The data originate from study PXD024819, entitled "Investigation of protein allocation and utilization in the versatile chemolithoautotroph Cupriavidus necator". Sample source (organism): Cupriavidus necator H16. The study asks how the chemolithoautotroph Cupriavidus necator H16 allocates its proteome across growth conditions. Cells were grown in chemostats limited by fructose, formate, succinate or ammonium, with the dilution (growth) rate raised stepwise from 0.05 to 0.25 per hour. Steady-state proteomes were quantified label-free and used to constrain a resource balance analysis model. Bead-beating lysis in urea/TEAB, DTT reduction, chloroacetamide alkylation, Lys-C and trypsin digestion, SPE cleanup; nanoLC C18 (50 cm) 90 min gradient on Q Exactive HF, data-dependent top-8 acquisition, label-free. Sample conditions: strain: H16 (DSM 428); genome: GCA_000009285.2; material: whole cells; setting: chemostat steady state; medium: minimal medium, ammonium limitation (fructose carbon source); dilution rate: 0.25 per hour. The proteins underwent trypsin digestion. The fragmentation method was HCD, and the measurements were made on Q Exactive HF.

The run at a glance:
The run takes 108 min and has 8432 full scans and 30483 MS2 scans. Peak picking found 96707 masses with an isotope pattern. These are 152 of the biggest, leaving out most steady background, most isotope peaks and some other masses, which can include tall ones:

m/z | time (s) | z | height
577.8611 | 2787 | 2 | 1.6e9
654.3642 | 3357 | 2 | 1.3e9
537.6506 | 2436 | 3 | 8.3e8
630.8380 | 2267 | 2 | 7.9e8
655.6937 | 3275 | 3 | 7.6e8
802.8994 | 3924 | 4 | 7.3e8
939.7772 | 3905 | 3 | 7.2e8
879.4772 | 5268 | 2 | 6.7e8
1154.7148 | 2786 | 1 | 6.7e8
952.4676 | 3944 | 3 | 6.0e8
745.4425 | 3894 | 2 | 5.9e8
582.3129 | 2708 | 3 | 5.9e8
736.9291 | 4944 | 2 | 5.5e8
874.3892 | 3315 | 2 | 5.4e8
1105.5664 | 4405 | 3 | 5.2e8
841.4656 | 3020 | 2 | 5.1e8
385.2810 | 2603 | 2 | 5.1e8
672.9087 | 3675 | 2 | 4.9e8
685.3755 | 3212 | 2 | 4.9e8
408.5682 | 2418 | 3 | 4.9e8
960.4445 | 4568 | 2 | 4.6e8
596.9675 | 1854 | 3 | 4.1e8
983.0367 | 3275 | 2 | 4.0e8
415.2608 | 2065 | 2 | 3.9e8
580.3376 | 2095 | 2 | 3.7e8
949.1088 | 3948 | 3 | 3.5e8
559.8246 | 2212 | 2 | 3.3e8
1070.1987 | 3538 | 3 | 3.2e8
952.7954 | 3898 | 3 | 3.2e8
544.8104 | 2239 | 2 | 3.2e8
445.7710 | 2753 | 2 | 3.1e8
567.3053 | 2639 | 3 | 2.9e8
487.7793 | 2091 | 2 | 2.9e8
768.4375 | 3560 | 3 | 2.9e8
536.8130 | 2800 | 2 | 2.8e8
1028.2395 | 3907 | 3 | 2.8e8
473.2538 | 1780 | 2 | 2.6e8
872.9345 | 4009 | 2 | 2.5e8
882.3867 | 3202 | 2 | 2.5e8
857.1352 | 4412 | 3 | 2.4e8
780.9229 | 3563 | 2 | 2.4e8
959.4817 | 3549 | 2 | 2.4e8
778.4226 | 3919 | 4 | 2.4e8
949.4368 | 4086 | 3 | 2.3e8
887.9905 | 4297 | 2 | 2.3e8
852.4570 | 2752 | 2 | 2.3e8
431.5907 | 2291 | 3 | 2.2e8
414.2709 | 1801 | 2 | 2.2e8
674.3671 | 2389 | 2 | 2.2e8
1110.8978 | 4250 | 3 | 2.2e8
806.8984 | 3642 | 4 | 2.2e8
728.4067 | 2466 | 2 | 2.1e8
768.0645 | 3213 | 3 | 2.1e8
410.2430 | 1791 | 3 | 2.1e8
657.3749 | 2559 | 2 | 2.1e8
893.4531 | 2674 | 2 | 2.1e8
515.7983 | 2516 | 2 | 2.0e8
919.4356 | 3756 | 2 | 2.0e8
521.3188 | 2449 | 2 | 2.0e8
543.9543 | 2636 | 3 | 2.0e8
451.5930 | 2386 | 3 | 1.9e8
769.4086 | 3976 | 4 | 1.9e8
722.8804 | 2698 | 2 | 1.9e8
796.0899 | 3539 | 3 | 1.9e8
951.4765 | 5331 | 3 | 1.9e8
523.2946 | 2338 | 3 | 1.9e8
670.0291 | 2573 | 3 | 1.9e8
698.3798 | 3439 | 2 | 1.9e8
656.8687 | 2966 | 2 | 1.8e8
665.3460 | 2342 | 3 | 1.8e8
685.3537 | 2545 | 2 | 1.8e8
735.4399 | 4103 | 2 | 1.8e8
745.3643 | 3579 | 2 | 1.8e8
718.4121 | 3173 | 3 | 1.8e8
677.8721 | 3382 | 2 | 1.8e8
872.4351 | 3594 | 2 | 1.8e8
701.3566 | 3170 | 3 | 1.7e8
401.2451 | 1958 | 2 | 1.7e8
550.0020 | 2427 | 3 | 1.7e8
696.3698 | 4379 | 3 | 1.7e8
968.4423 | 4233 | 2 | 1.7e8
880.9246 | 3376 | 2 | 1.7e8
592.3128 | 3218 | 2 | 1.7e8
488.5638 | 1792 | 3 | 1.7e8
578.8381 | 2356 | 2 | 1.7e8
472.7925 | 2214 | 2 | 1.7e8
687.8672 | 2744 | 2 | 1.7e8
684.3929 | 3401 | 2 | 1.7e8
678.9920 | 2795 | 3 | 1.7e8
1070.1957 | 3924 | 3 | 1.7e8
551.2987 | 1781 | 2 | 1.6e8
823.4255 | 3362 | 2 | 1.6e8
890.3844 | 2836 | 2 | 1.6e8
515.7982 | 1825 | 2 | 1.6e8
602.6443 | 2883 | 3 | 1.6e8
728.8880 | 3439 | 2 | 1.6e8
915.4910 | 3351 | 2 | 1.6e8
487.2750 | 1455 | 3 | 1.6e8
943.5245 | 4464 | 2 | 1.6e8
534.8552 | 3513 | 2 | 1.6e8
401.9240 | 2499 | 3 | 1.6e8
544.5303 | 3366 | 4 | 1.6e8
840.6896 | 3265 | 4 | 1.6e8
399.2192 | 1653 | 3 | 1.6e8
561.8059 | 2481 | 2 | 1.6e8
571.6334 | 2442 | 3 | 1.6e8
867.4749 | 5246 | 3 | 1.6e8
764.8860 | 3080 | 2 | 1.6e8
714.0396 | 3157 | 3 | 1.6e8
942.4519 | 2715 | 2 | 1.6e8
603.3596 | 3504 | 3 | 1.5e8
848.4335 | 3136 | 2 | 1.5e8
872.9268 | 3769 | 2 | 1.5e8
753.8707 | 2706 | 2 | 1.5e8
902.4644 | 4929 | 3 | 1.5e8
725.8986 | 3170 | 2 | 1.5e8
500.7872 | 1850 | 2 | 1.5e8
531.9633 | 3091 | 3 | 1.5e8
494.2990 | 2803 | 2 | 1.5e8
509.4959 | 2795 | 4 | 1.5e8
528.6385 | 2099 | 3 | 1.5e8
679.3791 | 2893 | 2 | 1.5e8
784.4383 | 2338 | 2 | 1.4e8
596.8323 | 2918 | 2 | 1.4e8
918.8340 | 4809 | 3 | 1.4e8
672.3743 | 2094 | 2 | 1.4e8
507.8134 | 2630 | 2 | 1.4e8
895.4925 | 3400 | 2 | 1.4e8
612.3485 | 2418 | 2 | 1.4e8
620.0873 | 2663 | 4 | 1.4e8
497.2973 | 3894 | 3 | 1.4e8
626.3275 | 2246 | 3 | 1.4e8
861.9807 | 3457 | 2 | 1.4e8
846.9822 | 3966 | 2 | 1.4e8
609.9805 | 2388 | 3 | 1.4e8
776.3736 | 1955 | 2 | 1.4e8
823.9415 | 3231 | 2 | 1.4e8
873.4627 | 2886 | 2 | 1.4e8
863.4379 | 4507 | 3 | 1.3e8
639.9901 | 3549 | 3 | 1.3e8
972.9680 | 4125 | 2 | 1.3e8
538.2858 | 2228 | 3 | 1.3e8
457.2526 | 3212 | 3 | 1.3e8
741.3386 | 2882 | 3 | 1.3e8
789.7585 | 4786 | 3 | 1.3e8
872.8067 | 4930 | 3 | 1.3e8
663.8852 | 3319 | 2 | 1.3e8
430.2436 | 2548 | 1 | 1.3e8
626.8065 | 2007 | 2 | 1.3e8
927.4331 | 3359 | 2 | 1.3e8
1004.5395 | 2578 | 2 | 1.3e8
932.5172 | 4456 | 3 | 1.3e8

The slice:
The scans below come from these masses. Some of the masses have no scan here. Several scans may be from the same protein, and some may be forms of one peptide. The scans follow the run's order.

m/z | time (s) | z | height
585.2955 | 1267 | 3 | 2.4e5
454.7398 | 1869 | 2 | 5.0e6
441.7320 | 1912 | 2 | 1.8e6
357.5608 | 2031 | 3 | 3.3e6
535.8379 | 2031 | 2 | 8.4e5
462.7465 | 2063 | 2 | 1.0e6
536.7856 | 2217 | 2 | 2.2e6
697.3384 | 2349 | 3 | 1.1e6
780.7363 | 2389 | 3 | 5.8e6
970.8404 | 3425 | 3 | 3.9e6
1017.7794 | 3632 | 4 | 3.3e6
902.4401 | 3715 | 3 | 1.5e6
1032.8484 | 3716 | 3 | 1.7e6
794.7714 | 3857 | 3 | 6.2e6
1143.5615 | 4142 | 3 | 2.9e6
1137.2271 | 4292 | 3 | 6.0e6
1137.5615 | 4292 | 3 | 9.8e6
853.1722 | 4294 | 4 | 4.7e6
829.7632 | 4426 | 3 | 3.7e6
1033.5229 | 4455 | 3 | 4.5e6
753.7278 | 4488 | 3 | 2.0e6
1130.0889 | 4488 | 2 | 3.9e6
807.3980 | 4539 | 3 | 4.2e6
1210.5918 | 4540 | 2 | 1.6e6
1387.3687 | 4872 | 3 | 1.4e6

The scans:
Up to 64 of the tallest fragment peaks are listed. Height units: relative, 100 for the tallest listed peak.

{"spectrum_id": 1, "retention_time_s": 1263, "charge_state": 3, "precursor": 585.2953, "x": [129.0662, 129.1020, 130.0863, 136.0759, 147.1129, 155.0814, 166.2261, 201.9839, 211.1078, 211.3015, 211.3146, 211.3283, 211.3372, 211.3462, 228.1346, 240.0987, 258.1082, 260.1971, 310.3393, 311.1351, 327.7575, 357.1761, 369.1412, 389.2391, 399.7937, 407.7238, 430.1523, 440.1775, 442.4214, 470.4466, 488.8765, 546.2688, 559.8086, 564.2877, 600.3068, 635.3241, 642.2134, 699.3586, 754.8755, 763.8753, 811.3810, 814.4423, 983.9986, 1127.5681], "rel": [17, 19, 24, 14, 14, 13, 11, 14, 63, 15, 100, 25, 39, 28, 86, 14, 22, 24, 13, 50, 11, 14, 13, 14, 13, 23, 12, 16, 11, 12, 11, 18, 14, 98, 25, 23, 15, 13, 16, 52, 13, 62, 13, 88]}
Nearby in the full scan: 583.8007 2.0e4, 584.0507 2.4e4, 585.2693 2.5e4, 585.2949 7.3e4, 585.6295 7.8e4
Candidate peptides:
  VQEQAAPTDGPRDELK: 99%
Explained peaks: 129.1020 (y1-H2O+), 130.0863 (y1-NH3+), 147.1129 (y1+), 155.0814 (GP internal), 211.1078 (b2-NH3+), 228.1346 (b2+), 240.0987 (QE-H2O internal), 258.1082 (QE internal), 260.1971 (y2+), 357.1761 (b3+), 389.2391 (y3+), 407.7238 (y7++), 564.2877 (y10++), 635.3241 (y12++), 699.3586 (y13++), 754.8755 (y14-H2O++), 763.8753 (y14++), 814.4423 (y7+), 1127.5681 (y10+)

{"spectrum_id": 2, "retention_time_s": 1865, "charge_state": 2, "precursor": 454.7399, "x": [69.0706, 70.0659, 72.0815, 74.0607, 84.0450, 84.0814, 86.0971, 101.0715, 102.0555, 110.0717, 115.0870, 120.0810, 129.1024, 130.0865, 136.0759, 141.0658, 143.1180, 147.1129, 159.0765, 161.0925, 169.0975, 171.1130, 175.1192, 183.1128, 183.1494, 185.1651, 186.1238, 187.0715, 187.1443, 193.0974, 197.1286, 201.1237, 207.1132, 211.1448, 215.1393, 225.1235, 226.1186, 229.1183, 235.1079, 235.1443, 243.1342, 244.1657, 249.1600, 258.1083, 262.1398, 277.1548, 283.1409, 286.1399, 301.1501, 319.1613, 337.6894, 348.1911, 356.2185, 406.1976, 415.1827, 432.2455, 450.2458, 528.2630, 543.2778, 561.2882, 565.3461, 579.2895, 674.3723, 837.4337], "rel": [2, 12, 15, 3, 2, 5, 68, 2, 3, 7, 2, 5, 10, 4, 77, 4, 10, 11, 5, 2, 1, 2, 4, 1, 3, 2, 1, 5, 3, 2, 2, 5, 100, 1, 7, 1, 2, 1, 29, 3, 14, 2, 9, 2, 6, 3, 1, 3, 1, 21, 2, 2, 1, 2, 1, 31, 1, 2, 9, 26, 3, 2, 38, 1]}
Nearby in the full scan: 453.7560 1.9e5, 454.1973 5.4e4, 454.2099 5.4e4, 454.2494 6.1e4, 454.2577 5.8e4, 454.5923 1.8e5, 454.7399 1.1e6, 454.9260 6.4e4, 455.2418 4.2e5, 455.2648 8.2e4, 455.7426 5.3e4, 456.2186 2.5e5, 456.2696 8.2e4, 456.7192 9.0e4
Candidate peptides:
  AYIEIGDK: 99%
Explained peaks: 84.0450 (imm. E-H2O), 84.0814 (imm. K-NH3), 86.0971 (imm. L/I), 102.0555 (imm. E), 129.1024 (y1-H2O+), 130.0865 (y1-NH3+), 136.0759 (imm. Y), 143.1180 (IG-CO internal), 147.1129 (y1+), 171.1130 (IG internal), 207.1132 (a2+), 215.1393 (IE-CO internal), 225.1235 (IE-H2O internal), 235.1079 (b2+), 243.1342 (IE internal), 249.1600 (YI-CO internal), 262.1398 (y2+), 277.1548 (YI internal), 286.1399 (IGD internal), 301.1501 (y3-H2O+), 319.1613 (y3+), 337.6894 (y6++), 348.1911 (b3+), 356.2185 (IEI internal), 406.1976 (YIE internal), 415.1827 (EIGD internal), 432.2455 (y4+), 543.2778 (y5-H2O+), 561.2882 (y5+), 674.3723 (y6+), 837.4337 (y7+)

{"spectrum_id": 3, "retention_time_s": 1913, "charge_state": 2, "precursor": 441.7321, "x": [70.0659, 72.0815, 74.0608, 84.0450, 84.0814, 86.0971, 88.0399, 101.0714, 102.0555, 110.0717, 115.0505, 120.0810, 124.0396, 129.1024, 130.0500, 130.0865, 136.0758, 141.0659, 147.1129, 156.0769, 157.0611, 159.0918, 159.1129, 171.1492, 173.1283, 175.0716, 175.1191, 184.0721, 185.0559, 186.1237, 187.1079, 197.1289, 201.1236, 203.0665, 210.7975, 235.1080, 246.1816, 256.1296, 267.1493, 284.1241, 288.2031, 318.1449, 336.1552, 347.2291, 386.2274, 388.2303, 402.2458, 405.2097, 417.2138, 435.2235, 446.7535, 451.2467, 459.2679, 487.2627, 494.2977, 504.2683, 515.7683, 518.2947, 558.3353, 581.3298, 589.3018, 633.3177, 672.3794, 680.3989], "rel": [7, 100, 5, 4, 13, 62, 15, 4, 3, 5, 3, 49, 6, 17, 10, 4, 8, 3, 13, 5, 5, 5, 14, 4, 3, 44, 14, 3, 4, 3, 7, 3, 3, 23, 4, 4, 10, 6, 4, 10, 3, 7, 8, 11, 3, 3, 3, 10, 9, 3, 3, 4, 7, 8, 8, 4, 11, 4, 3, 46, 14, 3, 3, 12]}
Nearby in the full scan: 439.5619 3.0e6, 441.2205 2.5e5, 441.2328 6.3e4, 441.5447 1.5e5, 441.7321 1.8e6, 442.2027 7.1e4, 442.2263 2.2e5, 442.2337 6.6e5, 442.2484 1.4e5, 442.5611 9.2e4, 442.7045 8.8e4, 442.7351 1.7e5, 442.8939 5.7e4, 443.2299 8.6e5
Candidate peptides:
  DSVSFTVK: 99%
Explained peaks: 72.0815 (imm. V), 74.0608 (imm. T), 84.0814 (imm. K-NH3), 88.0399 (a1+), 120.0810 (imm. F), 129.1024 (y1-H2O+), 130.0865 (y1-NH3+), 147.1129 (y1+), 159.1129 (SV-CO internal), 173.1283 (TV-CO internal), 175.0716 (a2+), 185.0559 (b2-H2O+), 187.1079 (SV internal), 201.1236 (TV internal), 203.0665 (b2+), 235.1080 (SF internal), 246.1816 (y2+), 284.1241 (b3-H2O+), 318.1449 (SFT-H2O internal), 336.1552 (SFT internal), 347.2291 (y3+), 435.2235 (VSFT internal), 494.2977 (y4+), 581.3298 (y5+), 680.3989 (y6+)

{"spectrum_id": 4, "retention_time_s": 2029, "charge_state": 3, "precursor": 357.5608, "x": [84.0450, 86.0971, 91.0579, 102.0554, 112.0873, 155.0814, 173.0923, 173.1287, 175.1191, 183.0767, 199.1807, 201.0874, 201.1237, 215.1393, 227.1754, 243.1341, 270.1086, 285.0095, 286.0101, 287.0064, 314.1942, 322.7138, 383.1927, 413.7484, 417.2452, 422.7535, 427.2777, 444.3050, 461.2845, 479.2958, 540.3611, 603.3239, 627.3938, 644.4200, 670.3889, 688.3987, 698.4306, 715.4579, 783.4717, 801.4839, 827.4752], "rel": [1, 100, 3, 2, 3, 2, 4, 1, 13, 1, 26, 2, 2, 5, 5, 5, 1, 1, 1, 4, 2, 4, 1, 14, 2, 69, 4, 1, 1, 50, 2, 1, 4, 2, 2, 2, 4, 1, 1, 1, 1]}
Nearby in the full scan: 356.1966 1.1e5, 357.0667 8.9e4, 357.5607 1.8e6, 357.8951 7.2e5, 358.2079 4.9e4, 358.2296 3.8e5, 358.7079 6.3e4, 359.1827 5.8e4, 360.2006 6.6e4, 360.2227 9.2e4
Candidate peptides:
  LLEASLLRR: 99%
Explained peaks: 84.0450 (imm. E-H2O), 86.0971 (imm. L/I), 102.0554 (imm. E), 112.0873 (imm. R-NH3), 173.0923 (EA-CO internal), 173.1287 (SL-CO internal), 175.1191 (y1+), 183.0767 (EA-H2O internal), 199.1807 (a2+), 201.0874 (EA internal), 201.1237 (SL internal), 215.1393 (LE-CO internal), 227.1754 (b2+), 243.1341 (LE internal), 314.1942 (y2-NH3+), 322.7138 (y5++), 413.7484 (y7-H2O++), 422.7535 (y7++), 427.2777 (y3-NH3+), 444.3050 (y3+), 479.2958 (y8++), 540.3611 (y4-NH3+), 627.3938 (y5-NH3+), 644.4200 (y5+), 698.4306 (y6-NH3+), 715.4579 (y6+), 827.4752 (y7-NH3+)

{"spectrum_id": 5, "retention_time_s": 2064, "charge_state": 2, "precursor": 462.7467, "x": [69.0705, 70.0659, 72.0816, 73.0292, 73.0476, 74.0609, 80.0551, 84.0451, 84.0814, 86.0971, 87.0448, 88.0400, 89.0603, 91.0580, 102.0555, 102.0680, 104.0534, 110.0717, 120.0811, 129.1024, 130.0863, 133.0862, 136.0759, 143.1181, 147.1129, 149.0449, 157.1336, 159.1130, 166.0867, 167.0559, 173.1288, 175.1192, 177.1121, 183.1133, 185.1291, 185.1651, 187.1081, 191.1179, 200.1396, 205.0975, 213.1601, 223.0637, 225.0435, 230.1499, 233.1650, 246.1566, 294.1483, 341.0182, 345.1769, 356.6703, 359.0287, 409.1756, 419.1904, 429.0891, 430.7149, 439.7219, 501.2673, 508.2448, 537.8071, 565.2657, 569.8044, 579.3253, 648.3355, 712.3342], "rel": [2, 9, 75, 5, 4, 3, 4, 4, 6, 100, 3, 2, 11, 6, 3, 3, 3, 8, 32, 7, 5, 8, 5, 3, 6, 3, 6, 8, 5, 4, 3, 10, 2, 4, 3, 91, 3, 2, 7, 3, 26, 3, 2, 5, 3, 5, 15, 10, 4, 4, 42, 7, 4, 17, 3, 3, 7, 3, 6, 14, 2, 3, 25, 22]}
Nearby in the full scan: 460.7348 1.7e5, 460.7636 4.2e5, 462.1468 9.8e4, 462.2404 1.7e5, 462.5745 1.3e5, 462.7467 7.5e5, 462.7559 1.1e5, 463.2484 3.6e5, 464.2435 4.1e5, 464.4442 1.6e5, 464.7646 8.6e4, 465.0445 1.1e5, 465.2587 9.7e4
Candidate peptides:
  VIFGVDM(ox)K: 99%
Explained peaks: 72.0816 (imm. V), 84.0814 (imm. K-NH3), 86.0971 (imm. L/I), 88.0400 (imm. D), 104.0534 (imm. M), 120.0811 (imm. F), 129.1024 (y1-H2O+), 130.0863 (y1-NH3+), 147.1129 (y1+), 185.1651 (a2+), 205.0975 (FG internal), 213.1601 (b2+), 230.1499 (y2-CH4SO+), 294.1483 (y2+), 345.1769 (y3-CH4SO+), 356.6703 (y6++), 409.1756 (y3+), 419.1904 (FGVD internal), 501.2673 (y5-CH4SO+), 508.2448 (y4+), 565.2657 (y5+), 648.3355 (y6-CH4SO+), 712.3342 (y6+)

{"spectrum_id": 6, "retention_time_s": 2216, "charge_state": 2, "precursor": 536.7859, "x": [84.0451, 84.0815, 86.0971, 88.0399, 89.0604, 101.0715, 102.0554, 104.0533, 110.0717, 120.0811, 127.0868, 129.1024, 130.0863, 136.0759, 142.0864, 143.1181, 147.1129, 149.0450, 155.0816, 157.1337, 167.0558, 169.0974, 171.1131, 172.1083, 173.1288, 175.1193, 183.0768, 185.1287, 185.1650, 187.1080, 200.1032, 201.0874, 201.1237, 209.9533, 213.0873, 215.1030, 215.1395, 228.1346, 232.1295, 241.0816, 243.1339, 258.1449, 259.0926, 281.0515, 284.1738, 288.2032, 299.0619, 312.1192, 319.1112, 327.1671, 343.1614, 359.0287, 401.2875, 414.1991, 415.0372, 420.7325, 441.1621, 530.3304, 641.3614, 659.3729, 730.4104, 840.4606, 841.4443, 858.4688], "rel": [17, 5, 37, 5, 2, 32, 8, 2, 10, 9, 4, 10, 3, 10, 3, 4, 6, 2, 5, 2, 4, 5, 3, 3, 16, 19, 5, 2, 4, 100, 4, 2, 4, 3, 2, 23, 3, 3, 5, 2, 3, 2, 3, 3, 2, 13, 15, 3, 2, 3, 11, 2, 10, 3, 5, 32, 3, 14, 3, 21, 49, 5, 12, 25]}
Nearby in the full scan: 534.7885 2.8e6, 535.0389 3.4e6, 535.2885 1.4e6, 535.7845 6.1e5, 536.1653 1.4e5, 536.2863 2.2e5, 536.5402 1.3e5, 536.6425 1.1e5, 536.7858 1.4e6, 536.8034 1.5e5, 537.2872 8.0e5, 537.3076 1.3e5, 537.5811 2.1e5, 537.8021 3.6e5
Candidate peptides:
  DVQAEEILR: 99%
Explained peaks: 84.0451 (imm. E-H2O), 86.0971 (imm. L/I), 88.0399 (a1+), 101.0715 (imm. Q), 102.0554 (imm. E), 172.1083 (QA-CO internal), 175.1193 (y1+), 183.0768 (AE-H2O internal), 187.1080 (a2+), 200.1032 (QA internal), 201.0874 (AE internal), 215.1030 (b2+), 215.1395 (EI-CO internal), 228.1346 (VQ internal), 241.0816 (EE-H2O internal), 243.1339 (EI internal), 259.0926 (EE internal), 288.2032 (y2+), 343.1614 (b3+), 401.2875 (y3+), 414.1991 (b4+), 420.7325 (y7-H2O++), 530.3304 (y4+), 641.3614 (y5-H2O+), 659.3729 (y5+), 730.4104 (y6+), 840.4606 (y7-H2O+), 841.4443 (y7-NH3+), 858.4688 (y7+)

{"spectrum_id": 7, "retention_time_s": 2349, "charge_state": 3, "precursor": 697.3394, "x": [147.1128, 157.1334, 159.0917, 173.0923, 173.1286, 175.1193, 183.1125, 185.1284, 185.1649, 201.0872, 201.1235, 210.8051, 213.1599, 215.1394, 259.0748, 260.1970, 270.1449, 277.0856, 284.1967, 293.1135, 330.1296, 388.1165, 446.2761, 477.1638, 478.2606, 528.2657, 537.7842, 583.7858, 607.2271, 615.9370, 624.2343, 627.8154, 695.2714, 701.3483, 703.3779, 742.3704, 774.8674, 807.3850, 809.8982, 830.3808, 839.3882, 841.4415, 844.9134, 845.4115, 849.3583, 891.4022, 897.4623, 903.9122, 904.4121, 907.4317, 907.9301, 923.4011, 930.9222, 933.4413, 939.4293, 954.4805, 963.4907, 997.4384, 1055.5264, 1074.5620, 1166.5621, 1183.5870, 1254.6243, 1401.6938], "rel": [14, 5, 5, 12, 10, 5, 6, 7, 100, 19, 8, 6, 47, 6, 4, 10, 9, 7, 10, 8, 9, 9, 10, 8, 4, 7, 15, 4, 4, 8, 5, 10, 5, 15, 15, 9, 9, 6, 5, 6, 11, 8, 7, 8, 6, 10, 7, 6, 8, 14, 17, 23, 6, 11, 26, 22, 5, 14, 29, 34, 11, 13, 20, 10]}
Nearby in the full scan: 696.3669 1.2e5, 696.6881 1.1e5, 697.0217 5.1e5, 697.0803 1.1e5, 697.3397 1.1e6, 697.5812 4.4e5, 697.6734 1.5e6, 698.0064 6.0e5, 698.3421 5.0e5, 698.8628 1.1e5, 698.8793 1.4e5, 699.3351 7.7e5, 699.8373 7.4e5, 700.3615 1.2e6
Candidate peptides:
  VIAEEM(ox)FAQTGGHGAEWLK: 99%
Explained peaks: 147.1128 (y1+), 157.1334 (IA-CO internal), 159.0917 (imm. W), 173.0923 (AE-CO internal), 185.1284 (IA internal), 185.1649 (a2+), 201.0872 (AE internal), 213.1599 (b2+), 259.0748 (EM(ox)-H2O internal), 260.1970 (y2+), 277.0856 (EM(ox) internal), 284.1967 (b3+), 330.1296 (AEE internal), 446.2761 (y3+), 477.1638 (AEEM(ox) internal), 528.2657 (y10++), 583.7858 (y11-NH3++), 627.8154 (y12++), 701.3483 (y13++), 703.3779 (y6+), 774.8674 (y14++), 807.3850 (y15-CH4SO++), 830.3808 (y15-H2O++), 839.3882 (y15++), 897.4623 (y8+), 903.9122 (y16++), 904.4121 (y16++ 13C), 907.4317 (b8+), 930.9222 (y17-NH3++), 939.4293 (y17++), 954.4805 (y9+), 1055.5264 (y10+), 1166.5621 (y11-NH3+), 1183.5870 (y11+), 1254.6243 (y12+), 1401.6938 (y13+)

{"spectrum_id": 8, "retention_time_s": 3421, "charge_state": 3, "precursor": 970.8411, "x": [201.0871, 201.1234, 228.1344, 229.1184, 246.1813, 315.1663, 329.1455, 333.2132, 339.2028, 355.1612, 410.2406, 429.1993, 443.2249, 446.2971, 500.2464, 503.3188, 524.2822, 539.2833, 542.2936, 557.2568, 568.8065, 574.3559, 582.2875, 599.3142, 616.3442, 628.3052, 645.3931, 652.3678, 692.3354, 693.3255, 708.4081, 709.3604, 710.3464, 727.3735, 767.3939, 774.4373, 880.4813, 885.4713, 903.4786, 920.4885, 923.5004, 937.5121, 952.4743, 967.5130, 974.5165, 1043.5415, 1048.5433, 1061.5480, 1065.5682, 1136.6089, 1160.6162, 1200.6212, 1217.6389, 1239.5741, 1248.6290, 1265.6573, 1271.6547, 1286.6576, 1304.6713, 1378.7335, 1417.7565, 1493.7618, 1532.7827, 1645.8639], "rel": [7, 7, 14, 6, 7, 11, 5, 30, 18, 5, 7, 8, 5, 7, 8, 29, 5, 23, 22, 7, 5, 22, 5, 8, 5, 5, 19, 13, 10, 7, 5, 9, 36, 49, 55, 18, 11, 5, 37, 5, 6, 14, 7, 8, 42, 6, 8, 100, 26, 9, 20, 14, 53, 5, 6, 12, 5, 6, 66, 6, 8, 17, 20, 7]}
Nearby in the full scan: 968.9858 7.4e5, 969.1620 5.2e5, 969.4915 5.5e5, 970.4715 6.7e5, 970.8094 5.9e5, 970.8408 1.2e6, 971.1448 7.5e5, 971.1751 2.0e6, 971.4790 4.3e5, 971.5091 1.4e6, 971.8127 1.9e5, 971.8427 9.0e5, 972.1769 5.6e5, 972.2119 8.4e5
Candidate peptides:
  VQSNLGQPLQAEIDISGVSAEEAAGLSVK: 99%
Explained peaks: 201.0871 (AE internal), 201.1234 (IS internal), 228.1344 (b2+), 229.1184 (ID internal), 246.1813 (y2+), 315.1663 (b3+), 329.1455 (QAE internal), 333.2132 (y3+), 339.2028 (QPL internal), 410.2406 (PLQA internal), 429.1993 (AEID internal), 443.2249 (QSNL internal), 446.2971 (y4+), 503.3188 (y5+), 524.2822 (b5-H2O+), 539.2833 (PLQAE internal), 542.2936 (b5+), 574.3559 (y6+), 582.2875 (b6-NH3+), 599.3142 (b6+), 645.3931 (y7+), 652.3678 (PLQAEI internal), 709.3604 (b7-H2O+), 710.3464 (b7-NH3+), 727.3735 (b7+), 774.4373 (y8+), 885.4713 (y9-H2O+), 903.4786 (y9+), 920.4885 (b9-NH3+), 937.5121 (b9+), 974.5165 (y10+), 1043.5415 (y11-H2O+), 1048.5433 (b10-NH3+), 1061.5480 (y11+), 1065.5682 (b10+), 1136.6089 (b11+), 1160.6162 (y12+), 1200.6212 (y13-NH3+), 1217.6389 (y13+), 1248.6290 (b12-NH3+), 1265.6573 (b12+), 1286.6576 (y14-H2O+), 1304.6713 (y14+), 1378.7335 (b13+), 1417.7565 (y15+), 1493.7618 (b14+), 1532.7827 (y16+), 1645.8639 (y17+)

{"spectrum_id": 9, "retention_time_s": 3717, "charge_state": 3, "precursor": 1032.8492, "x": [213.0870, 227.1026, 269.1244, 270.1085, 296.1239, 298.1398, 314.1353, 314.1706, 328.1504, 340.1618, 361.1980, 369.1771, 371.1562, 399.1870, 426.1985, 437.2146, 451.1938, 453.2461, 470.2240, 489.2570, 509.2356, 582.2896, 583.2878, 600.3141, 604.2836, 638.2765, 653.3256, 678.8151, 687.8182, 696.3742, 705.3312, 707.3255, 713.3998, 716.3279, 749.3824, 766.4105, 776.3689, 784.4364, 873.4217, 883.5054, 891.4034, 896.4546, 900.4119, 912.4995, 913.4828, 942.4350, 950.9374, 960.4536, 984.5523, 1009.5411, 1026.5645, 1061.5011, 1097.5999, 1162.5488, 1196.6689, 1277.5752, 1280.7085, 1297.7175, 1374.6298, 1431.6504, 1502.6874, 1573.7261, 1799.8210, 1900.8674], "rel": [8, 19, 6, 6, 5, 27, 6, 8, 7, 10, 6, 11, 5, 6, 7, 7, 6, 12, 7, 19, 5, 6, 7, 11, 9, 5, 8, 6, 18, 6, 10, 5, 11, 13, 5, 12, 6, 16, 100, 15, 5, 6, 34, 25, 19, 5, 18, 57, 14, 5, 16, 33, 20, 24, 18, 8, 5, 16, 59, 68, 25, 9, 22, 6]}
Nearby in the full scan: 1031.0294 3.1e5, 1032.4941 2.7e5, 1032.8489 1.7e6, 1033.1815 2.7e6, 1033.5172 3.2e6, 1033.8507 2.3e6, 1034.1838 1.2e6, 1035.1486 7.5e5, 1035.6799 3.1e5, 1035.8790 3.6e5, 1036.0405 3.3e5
Candidate peptides:
  ALEPGNALFLAVTPEAAGPDTTSPATDQWR: 99%
Explained peaks: 213.0870 (PD internal), 227.1026 (EP internal), 269.1244 (PGN internal), 270.1085 (GPD internal), 296.1239 (PDT-H2O internal), 298.1398 (PEA internal), 314.1353 (PDT internal), 314.1706 (b3+), 328.1504 (TPE internal), 340.1618 (PGNA internal), 361.1980 (y2+), 369.1771 (PEAA internal), 371.1562 (GPDT internal), 399.1870 (TPEA internal), 426.1985 (PEAAG internal), 437.2146 (y7++), 453.2461 (PGNAL internal), 489.2570 (y3+), 582.2896 (b6+), 600.3141 (PGNALF internal), 604.2836 (y4+), 653.3256 (b7+), 678.8151 (y12-H2O++), 687.8182 (y12++), 705.3312 (y5+), 707.3255 (y13-H2O++), 716.3279 (y13++), 749.3824 (b8-NH3+), 766.4105 (b8+), 776.3689 (y6+), 873.4217 (y7+), 891.4034 (y17-H2O++), 896.4546 (b9-NH3+), 900.4119 (y17++), 913.4828 (b9+), 942.4350 (y8-H2O+), 950.9374 (y18++), 960.4536 (y8+), 1009.5411 (b10-NH3+), 1026.5645 (b10+), 1061.5011 (y9+), 1097.5999 (b11+), 1162.5488 (y10+), 1196.6689 (b12+), 1277.5752 (y11+), 1297.7175 (b13+), 1374.6298 (y12+), 1431.6504 (y13+), 1502.6874 (y14+), 1573.7261 (y15+), 1799.8210 (y17+), 1900.8674 (y18+)

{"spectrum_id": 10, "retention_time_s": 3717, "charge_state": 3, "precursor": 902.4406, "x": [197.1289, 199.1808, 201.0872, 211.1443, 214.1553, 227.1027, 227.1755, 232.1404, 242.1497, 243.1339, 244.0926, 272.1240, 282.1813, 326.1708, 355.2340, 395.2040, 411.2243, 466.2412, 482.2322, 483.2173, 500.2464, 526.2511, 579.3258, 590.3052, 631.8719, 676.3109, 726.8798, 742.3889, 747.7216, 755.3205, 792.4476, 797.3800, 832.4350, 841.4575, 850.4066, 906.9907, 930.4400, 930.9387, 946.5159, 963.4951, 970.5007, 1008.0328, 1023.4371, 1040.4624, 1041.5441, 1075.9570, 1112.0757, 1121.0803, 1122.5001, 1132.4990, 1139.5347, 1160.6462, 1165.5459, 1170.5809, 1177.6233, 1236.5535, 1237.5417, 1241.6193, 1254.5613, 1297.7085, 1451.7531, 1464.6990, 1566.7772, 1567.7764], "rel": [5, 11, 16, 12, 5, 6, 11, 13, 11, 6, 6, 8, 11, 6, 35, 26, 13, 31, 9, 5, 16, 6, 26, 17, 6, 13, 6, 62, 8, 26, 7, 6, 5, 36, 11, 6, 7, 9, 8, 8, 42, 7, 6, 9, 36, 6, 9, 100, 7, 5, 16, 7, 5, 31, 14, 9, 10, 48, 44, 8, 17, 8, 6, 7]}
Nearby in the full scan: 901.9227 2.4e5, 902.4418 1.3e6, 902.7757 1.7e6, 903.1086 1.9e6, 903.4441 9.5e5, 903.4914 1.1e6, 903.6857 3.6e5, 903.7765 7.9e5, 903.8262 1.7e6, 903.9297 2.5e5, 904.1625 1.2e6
Candidate peptides:
  IGNNTPEANEVDPIAEAEVYIAYGR: 99%
Explained peaks: 201.0872 (EA internal), 211.1443 (PI internal), 227.1027 (PE internal), 232.1404 (y2+), 244.0926 (NE internal), 272.1240 (AEA internal), 282.1813 (PIA internal), 326.1708 (DPI internal), 395.2040 (y3+), 411.2243 (PIAE internal), 466.2412 (y4+), 482.2322 (b5-H2O+), 483.2173 (b5-NH3+), 500.2464 (b5+), 579.3258 (y5+), 742.3889 (y6+), 797.3800 (b8+), 841.4575 (y7+), 970.5007 (y8+), 1023.4371 (b10-NH3+), 1040.4624 (b10+), 1041.5441 (y9+), 1122.5001 (b11-NH3+), 1139.5347 (b11+), 1170.5809 (y10+), 1236.5535 (b12-H2O+), 1237.5417 (b12-NH3+), 1241.6193 (y11+), 1254.5613 (b12+), 1451.7531 (y13+), 1464.6990 (b14+), 1566.7772 (y14+), 1567.7764 (y14+ 13C)

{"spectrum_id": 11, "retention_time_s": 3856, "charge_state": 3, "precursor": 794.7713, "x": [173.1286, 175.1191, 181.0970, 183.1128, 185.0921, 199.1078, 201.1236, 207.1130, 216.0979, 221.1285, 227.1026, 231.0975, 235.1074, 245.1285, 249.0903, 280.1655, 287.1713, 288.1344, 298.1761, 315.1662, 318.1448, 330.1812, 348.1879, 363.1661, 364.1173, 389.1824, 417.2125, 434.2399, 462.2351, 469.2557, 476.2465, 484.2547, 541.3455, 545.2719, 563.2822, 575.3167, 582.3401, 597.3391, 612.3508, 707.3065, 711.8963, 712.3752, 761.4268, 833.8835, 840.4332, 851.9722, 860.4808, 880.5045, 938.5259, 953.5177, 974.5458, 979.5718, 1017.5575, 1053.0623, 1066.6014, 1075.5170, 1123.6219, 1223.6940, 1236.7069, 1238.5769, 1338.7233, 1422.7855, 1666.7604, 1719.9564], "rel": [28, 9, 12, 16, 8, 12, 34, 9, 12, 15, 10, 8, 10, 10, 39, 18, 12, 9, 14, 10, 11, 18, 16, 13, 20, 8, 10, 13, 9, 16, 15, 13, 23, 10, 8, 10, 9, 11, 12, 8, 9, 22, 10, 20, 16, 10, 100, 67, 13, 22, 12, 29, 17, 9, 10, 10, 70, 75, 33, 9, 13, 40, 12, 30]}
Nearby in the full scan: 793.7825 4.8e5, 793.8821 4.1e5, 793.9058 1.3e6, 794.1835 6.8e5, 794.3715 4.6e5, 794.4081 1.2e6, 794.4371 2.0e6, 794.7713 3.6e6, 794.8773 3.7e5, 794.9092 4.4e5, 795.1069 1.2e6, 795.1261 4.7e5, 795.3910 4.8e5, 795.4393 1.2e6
Candidate peptides:
  VTFSAGVPTVWLGLLQHVQSNK via the M+1 peak: 50%
  VTFSAGVPTVWLGLIQHVQSNK via the M+1 peak: 50%
Explained peaks, assuming the first: 173.1286 (a2+), 181.0970 (PT-H2O internal), 183.1128 (b2-H2O+), 199.1078 (PT internal), 201.1236 (b2+), 207.1130 (FS-CO internal), 216.0979 (QS internal), 235.1074 (FS internal), 280.1655 (VPT-H2O internal), 298.1761 (VPT internal), 315.1662 (VQS internal), 330.1812 (b3-H2O+), 348.1879 (b3+), 363.1661 (FSAG internal), 417.2125 (b4-H2O+), 476.2465 (y4+), 484.2547 (PTVW internal), 545.2719 (b6-H2O+), 563.2822 (b6+), 575.3167 (y5+), 597.3391 (PTVWL internal), 711.8963 (y12++), 712.3752 (y6+), 761.4268 (y13++), 840.4332 (y7+), 851.9722 (y15-NH3++), 860.4808 (y15++), 938.5259 (y17++), 953.5177 (y8+), 1017.5575 (b19++), 1066.6014 (y9+), 1123.6219 (y10+), 1236.7069 (y11+), 1422.7855 (y12+), 1719.9564 (y15+)

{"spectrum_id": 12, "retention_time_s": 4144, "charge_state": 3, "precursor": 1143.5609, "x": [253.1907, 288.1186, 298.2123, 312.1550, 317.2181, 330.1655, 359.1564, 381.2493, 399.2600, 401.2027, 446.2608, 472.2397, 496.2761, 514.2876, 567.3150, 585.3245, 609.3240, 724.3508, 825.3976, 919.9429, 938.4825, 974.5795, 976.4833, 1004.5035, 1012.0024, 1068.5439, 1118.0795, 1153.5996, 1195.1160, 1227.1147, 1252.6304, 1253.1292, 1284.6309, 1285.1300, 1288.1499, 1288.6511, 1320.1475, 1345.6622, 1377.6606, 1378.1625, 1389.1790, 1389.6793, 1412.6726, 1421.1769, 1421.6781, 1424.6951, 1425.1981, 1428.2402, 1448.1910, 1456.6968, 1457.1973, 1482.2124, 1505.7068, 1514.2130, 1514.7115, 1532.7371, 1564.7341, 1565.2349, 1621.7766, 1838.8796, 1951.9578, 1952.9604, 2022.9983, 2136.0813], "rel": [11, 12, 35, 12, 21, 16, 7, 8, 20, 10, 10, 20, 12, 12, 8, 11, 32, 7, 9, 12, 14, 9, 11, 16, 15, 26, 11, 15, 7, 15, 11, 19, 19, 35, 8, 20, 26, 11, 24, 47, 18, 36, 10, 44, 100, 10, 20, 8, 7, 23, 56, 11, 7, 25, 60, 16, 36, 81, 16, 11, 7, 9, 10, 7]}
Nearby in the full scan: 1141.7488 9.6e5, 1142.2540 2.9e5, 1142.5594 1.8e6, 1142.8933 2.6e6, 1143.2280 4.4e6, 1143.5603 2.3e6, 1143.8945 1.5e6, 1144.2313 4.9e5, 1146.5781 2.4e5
Candidate peptides:
  ALITDASDADM(ox)AVLALAENVSREDLTDYEIGK via the M+3 peak: 99%
Explained peaks: 288.1186 (TDA internal), 298.2123 (b3+), 312.1550 (ITD-H2O internal), 317.2181 (y3+), 330.1655 (ITD internal), 381.2493 (b4-H2O+), 399.2600 (b4+), 401.2027 (ITDA internal), 446.2608 (y4+), 496.2761 (b5-H2O+), 514.2876 (b5+), 567.3150 (b6-H2O+), 585.3245 (b6+), 609.3240 (y5+), 724.3508 (y6+), 825.3976 (y7+), 919.9429 (y16++), 938.4825 (y8+), 976.4833 (y17++), 1012.0024 (y18++), 1068.5439 (y19++), 1118.0795 (y20++), 1153.5996 (y21++), 1195.1160 (y22-CH4SO++), 1227.1147 (y22++), 1252.6304 (y23-CH4SO++), 1253.1292 (y23-CH4SO++ 13C), 1284.6309 (y23++), 1285.1300 (y23++ 13C), 1288.1499 (y24-CH4SO++), 1288.6511 (y24-CH4SO++ 13C), 1320.1475 (y24++), 1345.6622 (y25-CH4SO++), 1377.6606 (y25++), 1378.1625 (y25++ 13C), 1389.1790 (y26-CH4SO++), 1389.6793 (y26-CH4SO++ 13C), 1412.6726 (y26-NH3++), 1421.1769 (y26++), 1421.6781 (y26++ 13C), 1424.6951 (y27-CH4SO++), 1425.1981 (y27-CH4SO++ 13C), 1448.1910 (y27-NH3++), 1456.6968 (y27++), 1457.1973 (y27++ 13C), 1482.2124 (y28-CH4SO++), 1505.7068 (y28-NH3++), 1514.2130 (y28++), 1514.7115 (y28++ 13C), 1532.7371 (y29-CH4SO++), 1564.7341 (y29++), 1565.2349 (y29++ 13C), 1621.7766 (y14-NH3+), 1838.8796 (y16+), 1951.9578 (y17+), 1952.9604 (y17+ 13C), 2022.9983 (y18+), 2136.0813 (y19+)

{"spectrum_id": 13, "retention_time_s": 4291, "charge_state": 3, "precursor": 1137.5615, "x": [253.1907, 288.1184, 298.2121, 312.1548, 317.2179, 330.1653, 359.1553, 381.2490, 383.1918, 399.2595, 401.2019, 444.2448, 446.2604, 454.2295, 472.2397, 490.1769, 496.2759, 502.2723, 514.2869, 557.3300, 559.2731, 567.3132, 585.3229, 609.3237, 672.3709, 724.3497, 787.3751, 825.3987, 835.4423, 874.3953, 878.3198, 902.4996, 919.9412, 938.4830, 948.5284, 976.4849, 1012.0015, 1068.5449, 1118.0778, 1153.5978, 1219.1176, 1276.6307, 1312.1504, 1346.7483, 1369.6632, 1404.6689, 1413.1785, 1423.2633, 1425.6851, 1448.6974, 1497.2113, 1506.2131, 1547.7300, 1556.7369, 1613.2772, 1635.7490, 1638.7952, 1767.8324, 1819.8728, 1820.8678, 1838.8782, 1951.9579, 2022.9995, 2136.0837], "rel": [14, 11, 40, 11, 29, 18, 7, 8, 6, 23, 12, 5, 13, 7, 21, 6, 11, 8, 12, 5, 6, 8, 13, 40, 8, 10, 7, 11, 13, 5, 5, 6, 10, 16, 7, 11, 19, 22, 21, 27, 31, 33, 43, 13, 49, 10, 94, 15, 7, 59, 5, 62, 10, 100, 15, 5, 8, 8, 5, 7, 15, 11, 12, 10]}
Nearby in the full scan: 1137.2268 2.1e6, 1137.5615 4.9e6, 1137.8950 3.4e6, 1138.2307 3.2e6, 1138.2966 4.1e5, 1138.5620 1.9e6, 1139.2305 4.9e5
Candidate peptides:
  ALITDASDADMAVLALAENVSREDLTDYEIGK via the M+1 peak: 99%
Explained peaks: 288.1184 (TDA internal), 298.2121 (b3+), 312.1548 (ITD-H2O internal), 317.2179 (y3+), 330.1653 (ITD internal), 381.2490 (b4-H2O+), 399.2595 (b4+), 401.2019 (ITDA internal), 446.2604 (y4+), 496.2759 (b5-H2O+), 514.2869 (b5+), 557.3300 (a6+), 567.3132 (b6-H2O+), 585.3229 (b6+), 609.3237 (y5+), 724.3497 (y6+), 825.3987 (y7+), 919.9412 (y16++), 938.4830 (y8+), 976.4849 (y17++), 1012.0015 (y18++), 1068.5449 (y19++), 1118.0778 (y20++), 1153.5978 (y21++), 1219.1176 (y22++), 1276.6307 (y23++), 1312.1504 (y24++), 1369.6632 (y25++), 1404.6689 (y26-NH3++), 1413.1785 (y26++), 1425.6851 (y12+), 1448.6974 (y27++), 1497.2113 (y28-H2O++), 1506.2131 (y28++), 1547.7300 (y29-H2O++), 1556.7369 (y29++), 1613.2772 (y30++), 1638.7952 (y14+), 1767.8324 (y15+), 1820.8678 (y16-H2O+), 1838.8782 (y16+), 1951.9579 (y17+), 2022.9995 (y18+), 2136.0837 (y19+)

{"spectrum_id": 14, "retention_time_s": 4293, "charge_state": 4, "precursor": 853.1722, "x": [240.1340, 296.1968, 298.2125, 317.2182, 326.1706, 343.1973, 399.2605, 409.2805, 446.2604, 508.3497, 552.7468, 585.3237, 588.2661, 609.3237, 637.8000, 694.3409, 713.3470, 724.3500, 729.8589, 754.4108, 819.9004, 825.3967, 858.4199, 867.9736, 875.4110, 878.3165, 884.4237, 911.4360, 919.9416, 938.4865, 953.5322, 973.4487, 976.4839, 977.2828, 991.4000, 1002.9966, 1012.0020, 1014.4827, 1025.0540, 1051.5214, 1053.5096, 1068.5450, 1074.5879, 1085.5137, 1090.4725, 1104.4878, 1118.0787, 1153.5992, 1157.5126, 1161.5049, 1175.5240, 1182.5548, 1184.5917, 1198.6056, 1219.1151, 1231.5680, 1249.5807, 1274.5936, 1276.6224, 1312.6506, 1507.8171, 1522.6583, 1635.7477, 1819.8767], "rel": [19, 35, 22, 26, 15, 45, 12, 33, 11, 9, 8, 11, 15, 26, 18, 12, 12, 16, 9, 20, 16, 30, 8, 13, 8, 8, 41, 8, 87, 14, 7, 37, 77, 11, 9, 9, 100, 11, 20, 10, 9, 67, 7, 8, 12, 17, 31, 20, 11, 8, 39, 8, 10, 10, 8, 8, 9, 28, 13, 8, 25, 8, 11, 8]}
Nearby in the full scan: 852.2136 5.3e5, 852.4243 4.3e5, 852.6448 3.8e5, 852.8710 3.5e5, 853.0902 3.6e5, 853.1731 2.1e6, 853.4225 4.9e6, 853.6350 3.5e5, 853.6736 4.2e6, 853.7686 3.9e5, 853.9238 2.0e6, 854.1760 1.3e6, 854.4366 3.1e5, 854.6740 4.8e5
Candidate peptides:
  ALITDASDADMAVLALAENVSREDLTDYEIGK: 99%
Explained peaks: 298.2125 (b3+), 317.2182 (y3+), 399.2605 (b4+), 446.2604 (y4+), 585.3237 (b6+), 609.3237 (y5+), 713.3470 (y12++), 724.3500 (y6+), 819.9004 (y14++), 825.3967 (y7+), 858.4199 (b9+), 875.4110 (y15-H2O++), 884.4237 (y15++), 911.4360 (y16-NH3++), 919.9416 (y16++), 938.4865 (y8+), 973.4487 (b10+), 976.4839 (y17++), 1002.9966 (y18-H2O++), 1012.0020 (y18++), 1053.5096 (y9+), 1068.5450 (y19++), 1104.4878 (b11+), 1118.0787 (y20++), 1153.5992 (y21++), 1157.5126 (b12-H2O+), 1175.5240 (b12+), 1182.5548 (y10+), 1219.1151 (y22++), 1274.5936 (b13+), 1276.6224 (y23++)

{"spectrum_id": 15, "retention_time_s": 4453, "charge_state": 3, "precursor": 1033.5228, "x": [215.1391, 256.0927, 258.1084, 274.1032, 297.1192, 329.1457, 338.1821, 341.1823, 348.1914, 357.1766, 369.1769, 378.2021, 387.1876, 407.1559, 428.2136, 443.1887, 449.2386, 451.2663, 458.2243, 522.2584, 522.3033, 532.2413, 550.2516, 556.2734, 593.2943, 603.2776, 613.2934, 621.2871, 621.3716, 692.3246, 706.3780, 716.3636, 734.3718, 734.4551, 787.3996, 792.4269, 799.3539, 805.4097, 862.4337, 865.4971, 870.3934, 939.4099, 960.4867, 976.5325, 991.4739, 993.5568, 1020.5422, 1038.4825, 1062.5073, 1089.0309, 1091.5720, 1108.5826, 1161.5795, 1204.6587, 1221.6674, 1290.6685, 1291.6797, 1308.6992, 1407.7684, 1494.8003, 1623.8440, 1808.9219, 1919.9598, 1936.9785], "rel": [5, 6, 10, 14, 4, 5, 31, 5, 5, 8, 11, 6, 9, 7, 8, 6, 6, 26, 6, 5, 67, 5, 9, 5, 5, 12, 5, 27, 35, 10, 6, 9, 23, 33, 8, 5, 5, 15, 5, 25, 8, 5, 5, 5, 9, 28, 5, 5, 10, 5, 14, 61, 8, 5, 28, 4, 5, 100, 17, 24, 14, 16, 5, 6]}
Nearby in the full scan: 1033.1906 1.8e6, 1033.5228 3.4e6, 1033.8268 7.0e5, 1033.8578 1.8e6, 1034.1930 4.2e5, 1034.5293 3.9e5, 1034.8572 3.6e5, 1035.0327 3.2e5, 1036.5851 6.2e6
Candidate peptides:
  GDTLYAIAGEAVQGQESVSLDQMLVALYR via the M+1 peak: 99%
Explained peaks: 215.1391 (TL internal), 256.0927 (b3-H2O+), 258.1084 (QE internal), 274.1032 (b3+), 329.1457 (AGEA internal), 338.1821 (y2+), 348.1914 (LYA internal), 357.1766 (LDQ internal), 369.1769 (b4-H2O+), 378.2021 (TLY internal), 387.1876 (b4+), 428.2136 (EAVQ internal), 443.1887 (QGQE internal), 449.2386 (TLYA internal), 451.2663 (y3+), 522.2584 (a5+), 522.3033 (y4+), 532.2413 (b5-H2O+), 550.2516 (b5+), 593.2943 (a6+), 603.2776 (b6-H2O+), 621.2871 (b6+), 621.3716 (y5+), 706.3780 (a7+), 716.3636 (b7-H2O+), 734.3718 (b7+), 734.4551 (y6+), 787.3996 (b8-H2O+), 805.4097 (b8+), 862.4337 (b9+), 865.4971 (y7+), 960.4867 (y17-NH3++), 976.5325 (y8-NH3+), 991.4739 (b10+), 993.5568 (y8+), 1062.5073 (b11+), 1108.5826 (y9+), 1161.5795 (b12+), 1221.6674 (y10+), 1291.6797 (y11-NH3+), 1308.6992 (y11+), 1407.7684 (y12+), 1494.8003 (y13+), 1623.8440 (y14+), 1808.9219 (y16+), 1919.9598 (y17-NH3+), 1936.9785 (y17+)

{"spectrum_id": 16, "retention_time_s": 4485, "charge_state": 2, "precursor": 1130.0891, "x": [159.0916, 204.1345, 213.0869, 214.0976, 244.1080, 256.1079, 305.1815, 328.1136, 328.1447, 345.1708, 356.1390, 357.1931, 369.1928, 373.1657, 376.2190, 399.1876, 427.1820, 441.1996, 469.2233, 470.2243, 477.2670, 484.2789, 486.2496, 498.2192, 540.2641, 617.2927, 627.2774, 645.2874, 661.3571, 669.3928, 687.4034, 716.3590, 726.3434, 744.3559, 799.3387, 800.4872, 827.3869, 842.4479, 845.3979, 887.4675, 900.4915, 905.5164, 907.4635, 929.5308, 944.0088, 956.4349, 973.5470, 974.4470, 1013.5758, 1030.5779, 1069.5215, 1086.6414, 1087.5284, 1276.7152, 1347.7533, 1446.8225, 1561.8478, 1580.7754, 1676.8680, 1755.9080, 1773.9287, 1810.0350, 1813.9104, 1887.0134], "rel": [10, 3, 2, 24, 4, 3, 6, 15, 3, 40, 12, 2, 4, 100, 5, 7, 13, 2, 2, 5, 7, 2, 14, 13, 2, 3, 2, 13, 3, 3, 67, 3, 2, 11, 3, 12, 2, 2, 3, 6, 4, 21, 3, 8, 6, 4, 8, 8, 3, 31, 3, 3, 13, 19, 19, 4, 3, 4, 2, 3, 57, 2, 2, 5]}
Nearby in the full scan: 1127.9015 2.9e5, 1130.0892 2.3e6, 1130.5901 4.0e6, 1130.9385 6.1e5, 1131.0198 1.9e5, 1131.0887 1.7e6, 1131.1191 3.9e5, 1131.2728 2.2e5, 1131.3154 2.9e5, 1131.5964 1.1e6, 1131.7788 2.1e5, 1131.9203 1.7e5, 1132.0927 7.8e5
Candidate peptides:
  WWIPDDVAFVTEIPLTATGK: 99%
Explained peaks: 159.0916 (imm. W), 204.1345 (y2+), 213.0869 (PD internal), 305.1815 (y3+), 328.1136 (PDD internal), 345.1708 (a2+), 373.1657 (b2+), 376.2190 (y4+), 427.1820 (PDDV internal), 441.1996 (IPDD internal), 477.2670 (y5+), 484.2789 (PLTAT internal), 486.2496 (b3+), 498.2192 (PDDVA internal), 645.2874 (PDDVAF internal), 669.3928 (y7-H2O+), 687.4034 (y7+), 800.4872 (y8+), 887.4675 (y17++), 929.5308 (y9+), 944.0088 (y18++), 1030.5779 (y10+), 1276.7152 (y12+), 1347.7533 (y13+), 1446.8225 (y14+), 1561.8478 (y15+), 1676.8680 (y16+), 1755.9080 (y17-H2O+), 1773.9287 (y17+), 1887.0134 (y18+)

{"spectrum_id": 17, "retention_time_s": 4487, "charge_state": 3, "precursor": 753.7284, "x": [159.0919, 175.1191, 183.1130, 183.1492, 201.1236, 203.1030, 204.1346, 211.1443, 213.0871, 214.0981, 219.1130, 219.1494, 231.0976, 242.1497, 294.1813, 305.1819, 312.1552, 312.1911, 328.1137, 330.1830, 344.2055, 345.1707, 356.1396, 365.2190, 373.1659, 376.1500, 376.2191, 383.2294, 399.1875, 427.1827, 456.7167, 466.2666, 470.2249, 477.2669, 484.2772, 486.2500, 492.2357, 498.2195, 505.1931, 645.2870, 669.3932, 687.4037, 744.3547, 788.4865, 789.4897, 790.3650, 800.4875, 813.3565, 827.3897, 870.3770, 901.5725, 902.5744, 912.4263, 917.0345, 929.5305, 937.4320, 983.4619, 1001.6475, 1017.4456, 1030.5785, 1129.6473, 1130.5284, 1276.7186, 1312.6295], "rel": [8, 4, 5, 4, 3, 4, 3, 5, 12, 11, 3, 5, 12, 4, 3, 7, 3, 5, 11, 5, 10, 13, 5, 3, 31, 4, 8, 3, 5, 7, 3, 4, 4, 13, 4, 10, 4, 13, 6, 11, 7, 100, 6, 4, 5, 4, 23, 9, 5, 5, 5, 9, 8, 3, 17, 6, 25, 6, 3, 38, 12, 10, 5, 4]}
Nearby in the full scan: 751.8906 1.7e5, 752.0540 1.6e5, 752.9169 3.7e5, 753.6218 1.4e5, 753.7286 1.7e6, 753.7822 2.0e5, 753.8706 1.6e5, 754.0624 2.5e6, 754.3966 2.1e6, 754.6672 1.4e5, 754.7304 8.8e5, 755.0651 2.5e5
Same neutral mass as scan 16, in a different charge state and at about the same time. Recurring here: scan 16's y3+, y4+, y5+, y7+, y8+, y9+, y10+ and y12+.
Candidate peptides:
  WWIPDDVAFVTEIPLTATGK: 99%
Explained peaks: 159.0919 (imm. W), 183.1130 (VT-H2O internal), 183.1492 (IP-CO internal), 201.1236 (VT internal), 203.1030 (TE-CO internal), 204.1346 (y2+), 211.1443 (IP internal), 213.0871 (PD internal), 219.1130 (AF internal), 231.0976 (TE internal), 294.1813 (PLT-H2O internal), 305.1819 (y3+), 312.1911 (PLT internal), 328.1137 (PDD internal), 344.2055 (y7++), 345.1707 (a2+), 373.1659 (b2+), 376.2191 (y4+), 383.2294 (PLTA internal), 427.1827 (PDDV internal), 477.2669 (y5+), 484.2772 (PLTAT internal), 486.2500 (b3+), 498.2195 (PDDVA internal), 645.2870 (PDDVAF internal), 669.3932 (y7-H2O+), 687.4037 (y7+), 800.4875 (y8+), 813.3565 (b6+), 912.4263 (b7+), 929.5305 (y9+), 983.4619 (b8+), 1030.5785 (y10+), 1129.6473 (y11+), 1130.5284 (b9+), 1276.7186 (y12+), 1312.6295 (b11-H2O+)

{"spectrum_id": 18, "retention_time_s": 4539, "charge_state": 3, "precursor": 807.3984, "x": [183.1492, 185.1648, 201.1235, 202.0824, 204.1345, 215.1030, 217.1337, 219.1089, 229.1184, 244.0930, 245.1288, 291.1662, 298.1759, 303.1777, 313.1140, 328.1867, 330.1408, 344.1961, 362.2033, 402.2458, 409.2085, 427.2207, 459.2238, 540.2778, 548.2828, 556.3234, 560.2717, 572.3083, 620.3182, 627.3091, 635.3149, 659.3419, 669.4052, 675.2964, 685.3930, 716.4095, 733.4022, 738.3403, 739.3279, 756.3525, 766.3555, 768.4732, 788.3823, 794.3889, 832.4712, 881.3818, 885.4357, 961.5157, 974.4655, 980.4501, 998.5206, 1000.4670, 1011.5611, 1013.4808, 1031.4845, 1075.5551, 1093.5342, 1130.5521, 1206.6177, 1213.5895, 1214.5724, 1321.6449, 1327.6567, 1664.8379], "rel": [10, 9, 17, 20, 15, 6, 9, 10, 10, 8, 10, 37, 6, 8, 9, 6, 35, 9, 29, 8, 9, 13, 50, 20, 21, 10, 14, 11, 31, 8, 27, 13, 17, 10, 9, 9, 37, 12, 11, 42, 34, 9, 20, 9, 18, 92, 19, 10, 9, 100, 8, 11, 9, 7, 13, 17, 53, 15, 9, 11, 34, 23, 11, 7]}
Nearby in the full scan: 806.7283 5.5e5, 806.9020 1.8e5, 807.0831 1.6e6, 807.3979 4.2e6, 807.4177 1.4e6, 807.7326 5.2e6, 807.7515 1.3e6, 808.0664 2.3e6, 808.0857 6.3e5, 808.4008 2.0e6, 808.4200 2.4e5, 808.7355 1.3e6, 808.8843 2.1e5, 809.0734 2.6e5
Candidate peptides:
  SNQPISEPFVDILVDMSWASGK: 99%
Explained peaks: 201.1235 (IS internal), 202.0824 (b2+), 204.1345 (y2+), 215.1030 (VD internal), 217.1337 (PF-CO internal), 229.1184 (DI internal), 245.1288 (PF internal), 291.1662 (y3+), 298.1759 (PIS internal), 313.1140 (b3-NH3+), 328.1867 (VDI internal), 330.1408 (b3+), 344.1961 (y4-H2O+), 362.2033 (y4+), 427.2207 (PISE internal), 459.2238 (PFVD internal), 540.2778 (b5+), 548.2828 (y5+), 572.3083 (PFVDI internal), 627.3091 (b6+), 635.3149 (y6+), 685.3930 (PFVDIL internal), 738.3403 (b7-H2O+), 739.3279 (b7-NH3+), 756.3525 (b7+), 766.3555 (y7+), 881.3818 (y8+), 980.4501 (y9+), 1000.4670 (b9+), 1093.5342 (y10+), 1206.6177 (y11+), 1214.5724 (b11+), 1321.6449 (y12+), 1327.6567 (b12+), 1664.8379 (y15+)

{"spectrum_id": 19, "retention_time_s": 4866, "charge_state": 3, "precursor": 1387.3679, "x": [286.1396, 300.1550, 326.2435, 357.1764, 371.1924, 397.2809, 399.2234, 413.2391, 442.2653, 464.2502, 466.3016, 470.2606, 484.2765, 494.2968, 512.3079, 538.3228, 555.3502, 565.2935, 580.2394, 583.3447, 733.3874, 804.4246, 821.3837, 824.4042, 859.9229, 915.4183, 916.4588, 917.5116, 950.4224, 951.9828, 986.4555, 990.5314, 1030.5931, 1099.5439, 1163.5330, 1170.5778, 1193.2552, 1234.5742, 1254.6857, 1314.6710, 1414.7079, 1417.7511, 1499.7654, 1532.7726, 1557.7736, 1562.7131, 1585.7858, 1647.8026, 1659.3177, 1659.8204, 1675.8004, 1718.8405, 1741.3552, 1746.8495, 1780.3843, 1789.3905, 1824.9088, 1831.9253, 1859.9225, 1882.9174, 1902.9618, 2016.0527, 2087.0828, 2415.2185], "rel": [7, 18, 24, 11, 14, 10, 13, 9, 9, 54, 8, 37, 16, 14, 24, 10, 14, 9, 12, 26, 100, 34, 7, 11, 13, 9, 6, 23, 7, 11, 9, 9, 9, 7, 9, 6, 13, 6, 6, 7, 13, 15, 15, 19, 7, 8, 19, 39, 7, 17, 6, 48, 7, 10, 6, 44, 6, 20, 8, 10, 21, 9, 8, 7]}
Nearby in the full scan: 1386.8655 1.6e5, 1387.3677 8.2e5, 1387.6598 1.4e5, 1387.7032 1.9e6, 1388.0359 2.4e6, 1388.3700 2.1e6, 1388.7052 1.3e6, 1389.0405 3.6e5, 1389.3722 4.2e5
Candidate peptides: no confident match

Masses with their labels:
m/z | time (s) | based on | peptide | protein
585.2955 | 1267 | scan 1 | VQEQAAPTDGPRDELK | fimV
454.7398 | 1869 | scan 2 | AYIEIGDK | fimV
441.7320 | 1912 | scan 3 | DSVSFTVK | parB
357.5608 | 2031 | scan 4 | LLEASLLRR | parB
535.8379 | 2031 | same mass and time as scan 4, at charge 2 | LLEASLLRR | parB
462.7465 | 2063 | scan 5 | VIFGVDM(ox)K | Acyl-CoA synthetase (AMP-forming)/AMP-acid ligase II (Q0KBH0)
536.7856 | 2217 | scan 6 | DVQAEEILR | fimV
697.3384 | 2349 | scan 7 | VIAEEM(ox)FAQTGGHGAEWLK | fimV
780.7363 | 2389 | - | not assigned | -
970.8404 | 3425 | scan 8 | VQSNLGQPLQAEIDISGVSAEEAAGLSVK | fimV
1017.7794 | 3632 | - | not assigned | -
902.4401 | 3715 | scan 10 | IGNNTPEANEVDPIAEAEVYIAYGR | fimV
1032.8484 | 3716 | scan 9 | ALEPGNALFLAVTPEAAGPDTTSPATDQWR | fimV
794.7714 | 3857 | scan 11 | VTFSAGVPTVWLGLLQHVQSNK via the M+1 peak (I or L uncertain) | Acyl-CoA synthetase (AMP-forming)/AMP-acid ligase II (Q0KBH0)
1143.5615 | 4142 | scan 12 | ALITDASDADM(ox)AVLALAENVSREDLTDYEIGK via the M+3 peak | parB
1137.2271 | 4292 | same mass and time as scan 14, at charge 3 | ALITDASDADMAVLALAENVSREDLTDYEIGK | parB
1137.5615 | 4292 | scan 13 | ALITDASDADMAVLALAENVSREDLTDYEIGK via the M+1 peak | parB
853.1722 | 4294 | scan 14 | ALITDASDADMAVLALAENVSREDLTDYEIGK | parB
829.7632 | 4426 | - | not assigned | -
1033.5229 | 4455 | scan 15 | GDTLYAIAGEAVQGQESVSLDQMLVALYR via the M+1 peak | fimV
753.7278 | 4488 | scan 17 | WWIPDDVAFVTEIPLTATGK | Acyl-CoA synthetase (AMP-forming)/AMP-acid ligase II (Q0KBH0)
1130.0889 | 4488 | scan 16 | WWIPDDVAFVTEIPLTATGK | Acyl-CoA synthetase (AMP-forming)/AMP-acid ligase II (Q0KBH0)
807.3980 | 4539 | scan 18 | SNQPISEPFVDILVDMSWASGK | fimV
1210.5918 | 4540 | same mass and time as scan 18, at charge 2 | SNQPISEPFVDILVDMSWASGK | fimV
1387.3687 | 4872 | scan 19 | not assigned | -

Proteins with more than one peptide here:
- Scans 1, 2, 6, 7, 8, 9, 10, 15 and 18: 9 peptides of Pilus assembly protein FimV (fimV, Q0K8H2). These scans cover residues 45-73, 112-133, 234-262, 341-356, 619-652, 683-701, 708-737 and 914-921 of its 951 residues.
- Scans 3, 4, 12, 13 and 14: 3 peptides of ParB/RepB/Spo0J family partition protein (parB, Q7WWW7). These scans cover residues 134-165, 258-266 and 293-300 of its 328 residues.
- Scans 5, 11, 16 and 17: 3 peptides of Acyl-CoA synthetase (AMP-forming)/AMP-acid ligase II (H16_A1519, Q0KBH0). These scans cover residues 271-292, 363-370 and 504-523 of its 541 residues.